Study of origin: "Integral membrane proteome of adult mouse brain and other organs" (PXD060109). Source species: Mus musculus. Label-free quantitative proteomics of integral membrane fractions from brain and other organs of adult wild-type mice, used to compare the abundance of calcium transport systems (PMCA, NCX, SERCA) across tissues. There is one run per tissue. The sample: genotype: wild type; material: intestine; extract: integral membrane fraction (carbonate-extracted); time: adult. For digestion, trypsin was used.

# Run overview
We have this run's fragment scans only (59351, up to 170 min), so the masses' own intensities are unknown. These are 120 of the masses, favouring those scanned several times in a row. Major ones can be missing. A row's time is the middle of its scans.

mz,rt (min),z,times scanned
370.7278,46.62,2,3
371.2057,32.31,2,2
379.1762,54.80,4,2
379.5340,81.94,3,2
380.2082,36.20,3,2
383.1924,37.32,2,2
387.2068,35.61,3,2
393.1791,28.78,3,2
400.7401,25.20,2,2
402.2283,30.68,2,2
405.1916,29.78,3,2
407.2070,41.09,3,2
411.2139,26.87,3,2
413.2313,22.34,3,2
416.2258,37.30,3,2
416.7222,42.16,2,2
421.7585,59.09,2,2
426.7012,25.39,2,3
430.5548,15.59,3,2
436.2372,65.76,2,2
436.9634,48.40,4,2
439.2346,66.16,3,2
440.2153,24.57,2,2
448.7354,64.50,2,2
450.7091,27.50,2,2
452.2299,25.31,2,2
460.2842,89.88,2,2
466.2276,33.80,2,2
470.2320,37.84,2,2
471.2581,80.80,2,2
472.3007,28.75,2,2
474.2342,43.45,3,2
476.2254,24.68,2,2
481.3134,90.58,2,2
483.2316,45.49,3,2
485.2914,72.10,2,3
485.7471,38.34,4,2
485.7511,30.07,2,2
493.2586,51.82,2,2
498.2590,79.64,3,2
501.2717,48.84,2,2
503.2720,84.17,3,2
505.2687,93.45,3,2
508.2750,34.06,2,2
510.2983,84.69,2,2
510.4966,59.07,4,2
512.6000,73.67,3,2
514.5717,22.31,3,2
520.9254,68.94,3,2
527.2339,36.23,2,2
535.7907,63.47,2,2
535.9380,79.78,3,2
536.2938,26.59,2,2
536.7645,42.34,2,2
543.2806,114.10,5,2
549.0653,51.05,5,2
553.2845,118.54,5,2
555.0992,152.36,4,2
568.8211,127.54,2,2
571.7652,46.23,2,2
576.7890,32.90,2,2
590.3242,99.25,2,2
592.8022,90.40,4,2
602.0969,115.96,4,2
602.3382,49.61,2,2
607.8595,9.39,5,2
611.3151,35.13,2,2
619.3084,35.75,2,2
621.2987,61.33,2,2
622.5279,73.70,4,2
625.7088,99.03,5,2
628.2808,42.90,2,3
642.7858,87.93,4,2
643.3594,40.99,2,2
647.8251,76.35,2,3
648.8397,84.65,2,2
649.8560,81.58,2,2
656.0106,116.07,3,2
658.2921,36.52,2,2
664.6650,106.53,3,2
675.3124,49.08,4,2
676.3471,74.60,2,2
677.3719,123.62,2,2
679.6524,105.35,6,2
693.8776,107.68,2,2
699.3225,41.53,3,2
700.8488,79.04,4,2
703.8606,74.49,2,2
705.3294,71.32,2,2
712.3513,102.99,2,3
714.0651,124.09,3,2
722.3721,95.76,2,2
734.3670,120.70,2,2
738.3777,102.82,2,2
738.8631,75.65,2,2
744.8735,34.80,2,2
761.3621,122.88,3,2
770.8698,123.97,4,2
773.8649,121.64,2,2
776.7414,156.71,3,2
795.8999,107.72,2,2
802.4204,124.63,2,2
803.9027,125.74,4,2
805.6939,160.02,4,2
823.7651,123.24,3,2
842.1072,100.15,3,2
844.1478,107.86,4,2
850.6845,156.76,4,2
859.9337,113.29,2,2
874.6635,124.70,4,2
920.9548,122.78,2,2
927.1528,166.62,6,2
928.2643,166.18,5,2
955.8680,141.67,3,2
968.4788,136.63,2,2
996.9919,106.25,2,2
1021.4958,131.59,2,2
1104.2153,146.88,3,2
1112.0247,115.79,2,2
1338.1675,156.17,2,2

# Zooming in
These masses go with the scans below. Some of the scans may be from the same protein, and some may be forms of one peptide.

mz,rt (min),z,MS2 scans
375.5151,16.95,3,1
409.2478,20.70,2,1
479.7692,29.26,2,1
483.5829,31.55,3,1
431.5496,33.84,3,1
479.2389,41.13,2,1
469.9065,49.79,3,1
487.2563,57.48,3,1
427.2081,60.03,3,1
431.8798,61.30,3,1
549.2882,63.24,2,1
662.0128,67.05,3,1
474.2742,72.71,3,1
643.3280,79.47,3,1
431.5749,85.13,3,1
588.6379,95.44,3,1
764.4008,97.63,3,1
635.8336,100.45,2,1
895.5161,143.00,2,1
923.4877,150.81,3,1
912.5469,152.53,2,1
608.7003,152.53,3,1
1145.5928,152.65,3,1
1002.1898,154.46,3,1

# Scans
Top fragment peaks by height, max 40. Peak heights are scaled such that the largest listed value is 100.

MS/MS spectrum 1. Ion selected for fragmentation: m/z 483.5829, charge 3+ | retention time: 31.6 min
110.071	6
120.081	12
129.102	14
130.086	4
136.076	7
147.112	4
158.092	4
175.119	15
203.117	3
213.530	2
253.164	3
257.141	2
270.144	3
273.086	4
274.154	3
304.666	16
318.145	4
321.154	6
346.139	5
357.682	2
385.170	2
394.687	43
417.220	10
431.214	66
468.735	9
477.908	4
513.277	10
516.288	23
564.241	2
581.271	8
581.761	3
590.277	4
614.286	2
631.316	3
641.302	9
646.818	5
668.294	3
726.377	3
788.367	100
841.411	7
Ions assigned: 136.076: imm Y, 158.092: y1-NH3, 175.119: y1, 253.164: b2-NH3, 257.141: b4^2, 304.666: y4^2, 468.735: y7^2, 477.908: precursor-NH3^3, 513.277: b4, 581.271: y9-H2O^2, 581.761: y9-NH3^2, 590.277: y9^2, 841.411: b7
First choice: LRQDVNDYNRR (confident, 99%)

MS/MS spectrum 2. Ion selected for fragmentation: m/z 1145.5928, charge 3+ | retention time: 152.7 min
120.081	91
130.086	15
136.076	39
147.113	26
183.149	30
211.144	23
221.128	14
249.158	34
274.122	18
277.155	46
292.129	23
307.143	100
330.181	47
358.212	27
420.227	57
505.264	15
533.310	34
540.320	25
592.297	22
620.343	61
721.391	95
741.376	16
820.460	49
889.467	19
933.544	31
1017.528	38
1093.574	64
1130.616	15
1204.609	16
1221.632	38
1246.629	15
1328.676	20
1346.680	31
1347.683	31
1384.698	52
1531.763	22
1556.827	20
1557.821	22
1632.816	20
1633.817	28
Ions assigned: 120.081: imm F, 130.086: y1-NH3, 136.076: imm Y, 147.113: y1, 183.149: internal PI-CO, 211.144: internal PI, 249.158: a2, 274.122: internal C[Carbamidomethyl]L, 277.155: b2, 292.129: internal YQ, 307.143: y2, 358.212: internal PIF, 420.227: y3, 505.264: b4, 533.310: y4, 592.297: b5, 620.343: y5, 721.391: y6, 820.460: y7, 889.467: b8, 933.544: y8, 1017.528: b9, 1093.574: y9, 1130.616: b10, 1204.609: y10-NH3, 1221.632: y10, 1328.676: b12-H2O, 1346.680: b12, 1347.683: b12 iso1, 1384.698: y11, 1531.763: y12, 1556.827: b14, 1557.821: b14 iso1, 1632.816: y13, 1633.817: y13 iso1
First choice: YLLDSPSLQLDTPIFVTFYQC[Carbamidomethyl]LVTSLLC[Carbamidomethyl]K (confident, 99%)

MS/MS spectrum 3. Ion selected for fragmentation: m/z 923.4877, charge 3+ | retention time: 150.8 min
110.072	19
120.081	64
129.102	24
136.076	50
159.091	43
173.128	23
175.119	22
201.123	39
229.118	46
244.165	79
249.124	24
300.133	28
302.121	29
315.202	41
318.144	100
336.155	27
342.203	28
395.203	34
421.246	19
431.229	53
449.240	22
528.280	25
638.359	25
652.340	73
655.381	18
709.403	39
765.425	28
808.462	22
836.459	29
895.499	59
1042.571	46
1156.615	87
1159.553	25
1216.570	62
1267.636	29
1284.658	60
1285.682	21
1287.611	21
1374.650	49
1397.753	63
Ions assigned: 136.076: imm Y, 159.091: imm W, 175.119: y1, 201.123: a2, 229.118: b2, 342.203: b3, 395.203: y3, 528.280: b4, 652.340: y6, 655.381: internal PLPAYL, 765.425: y7, 836.459: y8, 1159.553: y10, 1216.570: y11, 1287.611: y12, 1374.650: y13
First choice: EVLWPLPAYLLVSAGC[Carbamidomethyl]YALGTVGYR (confident, 99%)

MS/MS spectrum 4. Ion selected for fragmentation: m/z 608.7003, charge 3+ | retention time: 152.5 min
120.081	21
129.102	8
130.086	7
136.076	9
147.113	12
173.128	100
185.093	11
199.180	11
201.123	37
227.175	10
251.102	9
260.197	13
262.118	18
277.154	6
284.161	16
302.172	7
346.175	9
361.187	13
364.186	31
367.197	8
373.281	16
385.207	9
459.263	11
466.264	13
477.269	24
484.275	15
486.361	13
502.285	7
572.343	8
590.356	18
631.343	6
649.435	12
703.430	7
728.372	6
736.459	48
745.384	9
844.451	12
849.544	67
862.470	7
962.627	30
Ions assigned: 120.081: imm F, 129.102: y1-H2O, 130.086: y1-NH3, 136.076: imm Y, 147.113: y1, 173.128: a2, 199.180: internal LL-CO, 201.123: b2, 227.175: internal LL, 251.102: internal SY, 260.197: y2, 262.118: internal FN, 277.154: internal YL, 284.161: b3-H2O, 302.172: b3, 346.175: internal LSY-H2O, 361.187: internal VFN, 364.186: internal LSY, 373.281: y3, 385.207: b4-H2O, 477.269: internal LLSY, 484.275: b5-H2O, 486.361: y4, 502.285: b5, 631.343: b6-H2O, 649.435: y5, 736.459: y6, 745.384: b7-H2O, 844.451: b8-H2O, 849.544: y7, 862.470: b8, 962.627: y8
First choice: SLTTVFNVLLSYLLLK (confident, 99%)

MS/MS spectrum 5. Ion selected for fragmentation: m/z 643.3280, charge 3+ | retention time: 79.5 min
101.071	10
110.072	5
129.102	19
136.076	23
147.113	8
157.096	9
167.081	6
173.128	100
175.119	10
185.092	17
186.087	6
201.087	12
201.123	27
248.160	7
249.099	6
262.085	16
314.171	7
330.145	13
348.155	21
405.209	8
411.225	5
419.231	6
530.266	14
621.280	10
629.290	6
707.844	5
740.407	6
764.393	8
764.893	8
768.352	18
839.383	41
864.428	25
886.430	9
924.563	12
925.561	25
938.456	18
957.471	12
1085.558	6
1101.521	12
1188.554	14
Ions assigned: 129.102: y1-H2O, 136.076: imm Y, 147.113: y1, 173.128: a2, 201.087: internal AE, 201.123: b2, 248.160: y2, 314.171: internal AEL, 411.225: y3, 629.290: y5, 707.844: y13^2, 764.393: y14^2, 764.893: y14^2 iso1, 864.428: y16^2, 886.430: y8, 957.471: y9, 1085.558: y10
First choice: TVAELEAEKAGTVSMYTK (confident, 99%)

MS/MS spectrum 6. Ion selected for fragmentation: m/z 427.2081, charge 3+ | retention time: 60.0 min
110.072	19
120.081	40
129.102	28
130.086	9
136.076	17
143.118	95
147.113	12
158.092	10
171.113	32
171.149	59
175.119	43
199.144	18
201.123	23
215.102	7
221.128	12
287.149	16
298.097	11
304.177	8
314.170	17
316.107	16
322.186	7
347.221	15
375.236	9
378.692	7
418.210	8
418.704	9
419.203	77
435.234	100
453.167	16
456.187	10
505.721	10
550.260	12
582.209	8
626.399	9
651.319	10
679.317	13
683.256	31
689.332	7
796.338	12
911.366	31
Ions assigned: 110.072: imm H, 143.118: a2, 171.113: b2, 298.097: y2-H2O, 314.170: internal VVD, 316.107: y2, 453.167: y3, 456.187: y7^2, 505.721: y8^2, 582.209: y4, 683.256: y5, 796.338: y6, 911.366: y7
First choice: AVVVDITEHC[Carbamidomethyl]H (confident, 99%)

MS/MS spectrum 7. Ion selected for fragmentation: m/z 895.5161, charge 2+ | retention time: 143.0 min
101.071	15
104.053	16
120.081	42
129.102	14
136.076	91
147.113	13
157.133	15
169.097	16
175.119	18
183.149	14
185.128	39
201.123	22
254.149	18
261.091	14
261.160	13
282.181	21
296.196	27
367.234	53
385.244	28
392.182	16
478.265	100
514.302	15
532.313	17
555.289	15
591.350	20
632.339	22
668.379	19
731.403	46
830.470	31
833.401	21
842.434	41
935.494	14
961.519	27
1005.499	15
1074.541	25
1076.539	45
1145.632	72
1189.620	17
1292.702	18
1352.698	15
Ions assigned: 120.081: imm F, 129.102: y1-H2O, 136.076: imm Y, 147.113: y1, 157.133: a2, 185.128: b2, 201.123: internal LS, 261.160: internal LF, 282.181: internal PIA, 367.234: b4-H2O, 385.244: b4, 478.265: y4, 555.289: internal PIASW, 591.350: y5, 668.379: internal PIASWL, 935.494: y8, 1145.632: y10, 1292.702: y11
First choice: IALSLFPIASWLPAYK (confident, 99%)
Another precursor seems to contribute: APATYDTLLQMEYLDMVVNETLR [z=3] - 169.097: b2, 175.119: y1, 632.339: y5, 731.403: y6, 830.470: y7, 833.401: b8, 1074.541: b10, 1076.539: y9, 1189.620: y10

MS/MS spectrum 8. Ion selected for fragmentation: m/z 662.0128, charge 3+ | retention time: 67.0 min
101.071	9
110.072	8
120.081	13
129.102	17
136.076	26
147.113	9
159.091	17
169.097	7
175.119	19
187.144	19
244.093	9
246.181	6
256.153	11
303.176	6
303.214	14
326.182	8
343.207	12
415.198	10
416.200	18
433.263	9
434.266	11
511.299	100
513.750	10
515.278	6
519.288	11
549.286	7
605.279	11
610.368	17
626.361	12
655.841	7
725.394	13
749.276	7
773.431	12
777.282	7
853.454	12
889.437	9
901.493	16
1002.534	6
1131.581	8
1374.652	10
Ions assigned: 101.071: imm Q, 120.081: imm F, 169.097: internal PA, 175.119: y1, 244.093: internal QD, 256.153: y5^2, 326.182: y3-NH3, 343.207: y3, 511.299: y5, 610.368: y6, 626.361: b5, 725.394: y7, 773.431: b6, 853.454: y8, 901.493: b7, 1002.534: b8, 1131.581: b9, 1374.652: b11
First choice: VLREQFQTEQDVPAPAR (confident, 99%)

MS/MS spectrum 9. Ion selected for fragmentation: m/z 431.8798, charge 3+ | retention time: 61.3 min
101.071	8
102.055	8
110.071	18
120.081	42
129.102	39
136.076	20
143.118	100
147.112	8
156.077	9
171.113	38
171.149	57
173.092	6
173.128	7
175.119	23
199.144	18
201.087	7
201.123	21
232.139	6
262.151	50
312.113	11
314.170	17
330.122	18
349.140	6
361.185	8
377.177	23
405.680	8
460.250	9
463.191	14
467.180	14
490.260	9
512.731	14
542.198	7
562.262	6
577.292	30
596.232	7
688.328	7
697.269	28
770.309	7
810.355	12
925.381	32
Relative to scan 6, this peptide measures about 14.02 Da heavier. Recurring here: that scan's b2. Moved by the same mass: scan 6's y2 to 330.122, y3 to 467.180, y4 to 596.232, y5 to 697.269, y6 to 810.355.
Ions assigned: 102.055: imm E, 110.071: imm H, 143.118: a2, 156.077: y1, 171.113: b2, 171.149: internal VV-CO, 199.144: internal VV, 312.113: y2-H2O, 314.170: internal VVD, 330.122: y2, 349.140: y5^2, 405.680: y6^2, 463.191: y7^2, 467.180: y3, 512.731: y8^2, 542.198: internal TEHC[Propionamide], 562.262: y9^2, 596.232: y4, 697.269: y5, 810.355: y6, 925.381: y7
First choice: AVVVDITEHC[Propionamide]H (probable, 90%)

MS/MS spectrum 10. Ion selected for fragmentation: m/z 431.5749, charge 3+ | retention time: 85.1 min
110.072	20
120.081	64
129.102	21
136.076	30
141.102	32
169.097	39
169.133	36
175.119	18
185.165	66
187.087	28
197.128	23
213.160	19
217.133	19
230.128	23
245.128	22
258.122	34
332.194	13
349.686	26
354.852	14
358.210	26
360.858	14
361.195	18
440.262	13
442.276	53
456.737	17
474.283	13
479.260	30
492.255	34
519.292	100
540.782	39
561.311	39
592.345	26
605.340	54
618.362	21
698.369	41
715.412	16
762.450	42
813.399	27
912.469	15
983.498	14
Ions assigned: 110.072: imm H, 175.119: y1, 185.165: a2, 213.160: b2, 349.686: y5^2, 360.858: y9^3, 361.195: y2, 456.737: y7^2, 474.283: y3, 492.255: y8^2, 540.782: y9^2, 561.311: y4, 698.369: y5, 813.399: y6, 912.469: y7, 983.498: y8
First choice: VLPAVDHSIWR (confident, 99%)
Another precursor seems to contribute: VGLLFGGAK [z=2] - 332.194: y4, 479.260: y5, 592.345: y6, 715.412: b8, 762.450: y8

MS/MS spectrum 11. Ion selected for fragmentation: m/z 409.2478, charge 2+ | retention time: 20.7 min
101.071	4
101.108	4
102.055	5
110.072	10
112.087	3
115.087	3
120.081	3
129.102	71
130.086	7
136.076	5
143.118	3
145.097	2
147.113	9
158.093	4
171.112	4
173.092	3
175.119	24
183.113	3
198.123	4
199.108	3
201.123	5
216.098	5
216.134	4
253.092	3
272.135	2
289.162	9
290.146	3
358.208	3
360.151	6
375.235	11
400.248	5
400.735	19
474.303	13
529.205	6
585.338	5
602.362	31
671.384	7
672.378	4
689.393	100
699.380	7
Ions assigned: 101.071: imm Q, 101.108: a1, 112.087: imm R-NH3, 158.093: y1-NH3, 175.119: y1, 183.113: internal SI-H2O, 198.123: b2-H2O, 199.108: b2-NH3, 201.123: internal SI, 216.098: internal SQ, 216.134: b2, 358.208: y3-NH3, 375.235: y3, 400.735: precursor-NH3^2, 474.303: y4, 585.338: y5-NH3, 602.362: y5, 671.384: y6-H2O, 689.393: y6
First choice: KSQVSIR (confident, 99%)

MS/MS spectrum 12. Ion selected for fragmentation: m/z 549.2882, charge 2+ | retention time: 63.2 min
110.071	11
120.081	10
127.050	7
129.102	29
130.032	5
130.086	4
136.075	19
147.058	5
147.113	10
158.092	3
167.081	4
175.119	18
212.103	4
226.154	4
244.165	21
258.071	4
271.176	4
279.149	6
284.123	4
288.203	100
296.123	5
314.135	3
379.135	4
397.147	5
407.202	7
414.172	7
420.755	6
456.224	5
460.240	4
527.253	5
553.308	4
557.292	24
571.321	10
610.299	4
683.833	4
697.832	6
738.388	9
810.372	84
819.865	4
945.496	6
Ions assigned: 158.092: y1-NH3, 175.119: y1, 271.176: y2-NH3, 284.123: internal PGE, 288.203: y2, 296.123: internal TDP-H2O, 314.135: internal TDP, 527.253: b5, 553.308: y5-H2O, 571.321: y5, 810.372: b8
First choice: RPGTDPGELR (probable, 90%)

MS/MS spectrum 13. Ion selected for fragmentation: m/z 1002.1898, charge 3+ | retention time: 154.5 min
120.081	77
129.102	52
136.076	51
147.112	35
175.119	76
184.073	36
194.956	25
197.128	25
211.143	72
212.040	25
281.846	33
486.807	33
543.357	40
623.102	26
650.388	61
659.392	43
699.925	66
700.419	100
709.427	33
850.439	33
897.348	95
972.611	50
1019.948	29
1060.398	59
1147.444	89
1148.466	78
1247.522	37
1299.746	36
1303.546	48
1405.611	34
Ions assigned: 120.081: imm F, 136.076: imm Y, 175.119: y1, 197.128: internal PV, 211.143: b2, 897.348: y7, 972.611: b9, 1147.444: y9, 1303.546: y11
First choice: LPVPIPIELIMTVIATGVSYGC[Carbamidomethyl]NFEDR (probable, 90%)

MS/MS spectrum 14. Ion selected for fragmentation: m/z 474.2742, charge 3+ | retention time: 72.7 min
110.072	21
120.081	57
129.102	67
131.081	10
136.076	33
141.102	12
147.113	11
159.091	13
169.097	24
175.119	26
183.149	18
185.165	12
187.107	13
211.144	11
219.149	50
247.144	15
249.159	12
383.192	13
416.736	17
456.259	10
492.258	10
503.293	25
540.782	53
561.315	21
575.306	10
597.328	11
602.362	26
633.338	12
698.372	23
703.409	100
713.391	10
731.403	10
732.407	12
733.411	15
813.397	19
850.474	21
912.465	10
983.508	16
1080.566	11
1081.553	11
Compared with scan 10, the neutral mass is about 128.10 Da heavier. The peaks in common include that scan's y1, y4, y5, y6, y7, y8, y8^2 and y9^2.
Ions assigned: 110.072: imm H, 159.091: imm W, 175.119: y1, 211.144: b2-NH3, 383.192: internal PAVD, 492.258: y8^2, 540.782: y9^2, 561.315: y4, 597.328: y10^2, 698.372: y5, 813.397: y6, 912.465: y7, 983.508: y8, 1080.566: y9
First choice: KVLPAVDHSIWR (confident, 99%)

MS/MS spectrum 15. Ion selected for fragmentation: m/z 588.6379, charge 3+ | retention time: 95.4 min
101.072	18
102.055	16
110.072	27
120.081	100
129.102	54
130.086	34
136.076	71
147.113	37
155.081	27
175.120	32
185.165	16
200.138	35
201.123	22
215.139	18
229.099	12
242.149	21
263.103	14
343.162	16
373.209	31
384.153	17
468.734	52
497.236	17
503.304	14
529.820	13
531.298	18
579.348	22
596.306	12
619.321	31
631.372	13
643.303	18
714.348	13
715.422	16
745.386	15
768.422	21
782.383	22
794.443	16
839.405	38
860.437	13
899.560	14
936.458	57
Ions assigned: 102.055: a1, 129.102: y1-H2O, 130.086: y1-NH3, 136.076: imm Y, 147.113: y1, 155.081: internal PG, 200.138: y2-H2O, 201.123: y2-NH3, 215.139: internal IT, 384.153: b4-H2O, 468.734: y9^2, 497.236: b5-H2O, 596.306: b6-H2O, 619.321: y6, 782.383: y7, 839.405: y8, 936.458: y9
First choice: EANSIVITPGYGLC[Carbamidomethyl]AAK (probable, 90%)

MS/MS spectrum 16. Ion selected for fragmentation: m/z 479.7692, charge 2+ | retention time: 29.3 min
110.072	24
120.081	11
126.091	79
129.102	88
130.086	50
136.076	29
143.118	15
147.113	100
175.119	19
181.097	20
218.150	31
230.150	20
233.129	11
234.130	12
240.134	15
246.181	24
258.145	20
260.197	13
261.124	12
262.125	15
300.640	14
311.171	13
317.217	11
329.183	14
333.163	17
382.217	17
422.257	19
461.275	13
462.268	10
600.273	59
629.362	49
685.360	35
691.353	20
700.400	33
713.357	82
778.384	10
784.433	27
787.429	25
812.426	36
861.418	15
Ions assigned: 129.102: y1-H2O, 130.086: y1-NH3, 147.113: y1, 246.181: y2, 300.640: b5^2, 422.257: y7^2, 600.273: b5, 685.360: a6, 713.357: b6, 784.433: a7, 812.426: b7
First choice: DREAQLVK (probable, 95%)

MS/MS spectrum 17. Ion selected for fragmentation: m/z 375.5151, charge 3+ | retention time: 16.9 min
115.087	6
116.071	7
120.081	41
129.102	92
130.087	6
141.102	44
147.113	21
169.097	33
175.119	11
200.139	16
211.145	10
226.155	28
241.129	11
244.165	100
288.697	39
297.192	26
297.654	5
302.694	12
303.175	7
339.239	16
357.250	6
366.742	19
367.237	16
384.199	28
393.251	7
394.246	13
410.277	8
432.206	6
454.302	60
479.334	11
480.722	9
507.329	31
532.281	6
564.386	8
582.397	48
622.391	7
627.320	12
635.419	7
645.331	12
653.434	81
Ions assigned: none
First choice: unassigned

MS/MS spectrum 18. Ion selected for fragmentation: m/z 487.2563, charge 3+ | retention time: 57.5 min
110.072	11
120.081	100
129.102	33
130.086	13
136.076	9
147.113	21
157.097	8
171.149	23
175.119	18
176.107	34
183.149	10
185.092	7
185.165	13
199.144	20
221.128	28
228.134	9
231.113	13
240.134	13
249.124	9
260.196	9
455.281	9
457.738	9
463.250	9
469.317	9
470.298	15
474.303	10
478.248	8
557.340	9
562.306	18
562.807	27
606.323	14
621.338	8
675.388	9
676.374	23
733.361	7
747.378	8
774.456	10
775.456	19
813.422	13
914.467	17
Ions assigned: 110.072: imm H, 120.081: imm F, 129.102: y1-H2O, 130.086: y1-NH3, 147.113: y1, 157.097: internal SP-CO, 185.092: internal SP, 221.128: a2, 231.113: b2-H2O, 249.124: b2, 457.738: y9^2, 463.250: y5, 562.807: y11^2, 606.323: y12^2, 813.422: y8, 914.467: y9
First choice: FTSPLTHNVSGTAK (confident, 99%)

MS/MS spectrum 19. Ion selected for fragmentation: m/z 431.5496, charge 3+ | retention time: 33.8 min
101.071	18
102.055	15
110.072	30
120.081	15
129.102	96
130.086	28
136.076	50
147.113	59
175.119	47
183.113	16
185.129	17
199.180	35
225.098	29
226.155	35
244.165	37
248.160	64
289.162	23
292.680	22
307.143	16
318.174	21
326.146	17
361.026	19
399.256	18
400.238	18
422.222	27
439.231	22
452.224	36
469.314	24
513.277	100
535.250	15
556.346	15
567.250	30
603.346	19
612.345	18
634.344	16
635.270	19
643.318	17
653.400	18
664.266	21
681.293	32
Ions assigned: 101.071: imm Q, 136.076: imm Y, 175.119: y1, 289.162: y2, 452.224: y3, 513.277: b4, 567.250: y4, 612.345: b5, 664.266: y5-NH3, 681.293: y5
First choice: LRQDVNDYNR (confident, 99%)
Another precursor seems to contribute: SHTLLSPSPKPK [z=3] - 147.113: y1, 225.098: b2, 244.165: y2, 326.146: b3, 439.231: b4, 469.314: y4, 556.346: y5, 653.400: y6

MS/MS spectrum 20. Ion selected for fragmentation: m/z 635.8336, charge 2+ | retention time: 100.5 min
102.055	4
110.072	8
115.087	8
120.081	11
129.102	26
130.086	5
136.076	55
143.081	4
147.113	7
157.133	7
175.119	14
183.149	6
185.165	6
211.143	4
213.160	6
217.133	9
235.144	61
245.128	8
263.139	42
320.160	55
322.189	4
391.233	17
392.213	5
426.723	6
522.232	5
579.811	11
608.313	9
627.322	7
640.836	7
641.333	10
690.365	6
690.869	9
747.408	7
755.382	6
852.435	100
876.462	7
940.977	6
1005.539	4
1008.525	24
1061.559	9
Ions assigned: 120.081: imm F, 136.076: imm Y, 175.119: y1, 235.144: a2, 245.128: b2-H2O, 263.139: b2, 320.160: b3, 426.723: y7^2, 522.232: internal PFYN, 608.313: y5, 627.322: precursor-NH3^2, 755.382: y6, 852.435: y7, 1008.525: y9
First choice: YVGVPFYNVGR (confident, 99%)

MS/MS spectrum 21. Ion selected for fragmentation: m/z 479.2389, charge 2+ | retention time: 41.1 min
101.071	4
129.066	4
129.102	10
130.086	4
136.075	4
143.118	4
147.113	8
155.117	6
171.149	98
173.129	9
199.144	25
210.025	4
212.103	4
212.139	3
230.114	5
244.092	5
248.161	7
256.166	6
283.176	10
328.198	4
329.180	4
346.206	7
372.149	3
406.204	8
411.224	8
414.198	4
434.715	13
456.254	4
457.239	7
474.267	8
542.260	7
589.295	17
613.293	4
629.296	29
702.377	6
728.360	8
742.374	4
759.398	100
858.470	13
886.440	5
Against scan 5, the neutral mass is about 970.50 Da lighter. The peaks in common include that scan's y1, y2, y3, y5 and y8.
Ions assigned: 101.071: a2, 129.066: b2, 129.102: y1-H2O, 130.086: y1-NH3, 136.075: imm Y, 147.113: y1, 212.103: b3-H2O, 230.114: b3, 248.161: y2, 329.180: b4, 406.204: y7-H2O^2, 411.224: y3, 434.715: y8-H2O^2, 542.260: y4, 629.296: y5, 728.360: y6, 886.440: y8
First choice: AGTVSMYTK (confident, 99%)

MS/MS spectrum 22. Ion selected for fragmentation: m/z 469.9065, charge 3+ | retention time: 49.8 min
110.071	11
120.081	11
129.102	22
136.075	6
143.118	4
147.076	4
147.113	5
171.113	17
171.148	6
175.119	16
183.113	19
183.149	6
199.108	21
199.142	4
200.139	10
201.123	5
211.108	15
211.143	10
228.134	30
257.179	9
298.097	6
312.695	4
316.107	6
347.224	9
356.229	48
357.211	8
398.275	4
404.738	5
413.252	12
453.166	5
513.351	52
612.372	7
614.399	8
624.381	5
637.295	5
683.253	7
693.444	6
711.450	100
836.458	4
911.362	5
Relative to scan 6, this peptide measures about 128.10 Da heavier. The peaks in common include scan 6's y2, y3, y5 and y7.
Ions assigned: 110.071: imm H, 183.113: b2-NH3, 200.139: b2, 298.097: y2-H2O, 316.107: y2, 398.275: b4, 453.166: y3, 612.372: b6, 683.253: y5, 911.362: y7
First choice: KAVVVDITEHC[Carbamidomethyl]H (probable, 90%)

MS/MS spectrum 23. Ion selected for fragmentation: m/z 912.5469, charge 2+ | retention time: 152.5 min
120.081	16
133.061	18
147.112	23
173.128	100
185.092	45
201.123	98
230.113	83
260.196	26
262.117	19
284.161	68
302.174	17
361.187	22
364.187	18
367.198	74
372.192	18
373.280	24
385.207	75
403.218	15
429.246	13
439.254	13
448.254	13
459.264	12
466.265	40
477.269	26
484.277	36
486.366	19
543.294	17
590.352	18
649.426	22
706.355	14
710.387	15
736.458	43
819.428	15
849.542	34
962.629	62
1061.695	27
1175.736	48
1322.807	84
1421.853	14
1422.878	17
The same neutral mass as scan 4, at another charge and at about the same time. Recurring here: that scan's y1, y2, y3, y4, y5, y6, y7 and y8.
Ions assigned: 120.081: imm F, 147.112: y1, 173.128: a2, 201.123: b2, 260.196: y2, 262.117: internal FN, 284.161: b3-H2O, 361.187: internal VFN, 364.187: internal LSY, 373.280: y3, 385.207: b4-H2O, 403.218: b4, 477.269: internal LLSY, 484.277: b5-H2O, 486.366: y4, 649.426: y5, 736.458: y6, 849.542: y7, 962.629: y8, 1061.695: y9, 1175.736: y10, 1322.807: y11
First choice: SLTTVFNVLLSYLLLK (confident, 99%)

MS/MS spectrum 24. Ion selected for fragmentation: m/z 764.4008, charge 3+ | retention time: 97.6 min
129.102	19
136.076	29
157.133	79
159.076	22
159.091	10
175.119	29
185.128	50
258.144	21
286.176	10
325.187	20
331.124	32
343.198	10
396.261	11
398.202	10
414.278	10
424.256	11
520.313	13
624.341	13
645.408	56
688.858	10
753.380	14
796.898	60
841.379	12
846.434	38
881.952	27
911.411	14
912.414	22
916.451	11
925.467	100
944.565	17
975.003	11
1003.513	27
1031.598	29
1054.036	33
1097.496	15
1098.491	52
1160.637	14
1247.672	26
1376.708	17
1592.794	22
Ions assigned: 157.133: a2, 159.076: internal TG, 175.119: y1, 185.128: b2, 258.144: internal TGV, 286.176: b3, 325.187: b4-H2O, 343.198: b4, 424.256: b5-H2O, 624.341: y11^2, 645.408: y5, 688.858: y12^2, 753.380: y13^2, 796.898: y14^2, 846.434: y15^2, 881.952: y16^2, 925.467: y17^2, 944.565: y8, 975.003: y18^2, 1003.513: y19^2, 1031.598: y9, 1054.036: y20^2, 1160.637: y10, 1247.672: y11, 1376.708: y12, 1592.794: y14
First choice: ALTGVSAVSEESESGNKPFLLR (confident, 99%)

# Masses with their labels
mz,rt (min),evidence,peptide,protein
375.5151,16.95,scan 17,not assigned,-
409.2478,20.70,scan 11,KSQVSIR,Slc31a1
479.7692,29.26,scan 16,DREAQLVK,Slc12a6 (or a close relative)
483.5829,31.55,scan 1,LRQDVNDYNRR,Rnf170
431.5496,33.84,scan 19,LRQDVNDYNR,Rnf170
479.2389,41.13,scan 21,AGTVSMYTK,Nnt
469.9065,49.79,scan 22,KAVVVDITEHC[Carbamidomethyl]H,Slc31a1
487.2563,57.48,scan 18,FTSPLTHNVSGTAK,Slc35c1
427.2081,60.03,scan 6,AVVVDITEHC[Carbamidomethyl]H,Slc31a1
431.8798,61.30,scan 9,AVVVDITEHC[Propionamide]H,Slc31a1
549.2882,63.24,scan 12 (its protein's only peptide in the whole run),RPGTDPGELR,Ttc17 (rests on one peptide)
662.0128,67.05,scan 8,VLREQFQTEQDVPAPAR,Rnf170
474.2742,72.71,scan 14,KVLPAVDHSIWR,Slc35c1
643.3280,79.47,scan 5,TVAELEAEKAGTVSMYTK,Nnt
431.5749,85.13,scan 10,VLPAVDHSIWR,Slc35c1
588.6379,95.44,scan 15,EANSIVITPGYGLC[Carbamidomethyl]AAK,Nnt
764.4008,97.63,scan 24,ALTGVSAVSEESESGNKPFLLR,Slc35c1
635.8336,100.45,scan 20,YVGVPFYNVGR,Slc35c1
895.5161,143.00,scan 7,IALSLFPIASWLPAYK,Slc26a3
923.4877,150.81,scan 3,EVLWPLPAYLLVSAGC[Carbamidomethyl]YALGTVGYR,Dpm3
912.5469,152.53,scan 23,SLTTVFNVLLSYLLLK,Slc35c1
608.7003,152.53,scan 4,SLTTVFNVLLSYLLLK,Slc35c1
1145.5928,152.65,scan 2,YLLDSPSLQLDTPIFVTFYQC[Carbamidomethyl]LVTSLLC[Carbamidomethyl]K,Slc35c1
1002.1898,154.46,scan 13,LPVPIPIELIMTVIATGVSYGC[Carbamidomethyl]NFEDR,Slc26a3

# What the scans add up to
- Scans 1, 8 and 19: 3 peptides of E3 ubiquitin-protein ligase RNF170 (Rnf170, Q8CBG9). These scans cover residues 90-106 and 180-190 of its 286 residues.
- Scans 2, 4, 10, 14, 18, 20, 23 and 24: 7 peptides of GDP-fucose transporter 1 (Slc35c1, Q8BLX4). These scans cover residues 15-36, 60-88, 136-162, 217-228 and 289-302 of its 363 residues.
- Scans 5, 15 and 21: 3 peptides of NAD(P) transhydrogenase, mitochondrial (Nnt, Q61941). These scans cover residues 454-471 and 923-939 of its 1086 residues.
- Scans 6, 9, 11 and 22: 3 peptides of High affinity copper uptake protein 1 (Slc31a1, Q8K211). These scans cover residues 102-108 and 185-196 of its 196 residues.
- Scans 7 and 13: 2 peptides of Chloride anion exchanger (Slc26a3, Q9WVC8). These scans cover residues 53-68 and 279-305 of its 757 residues.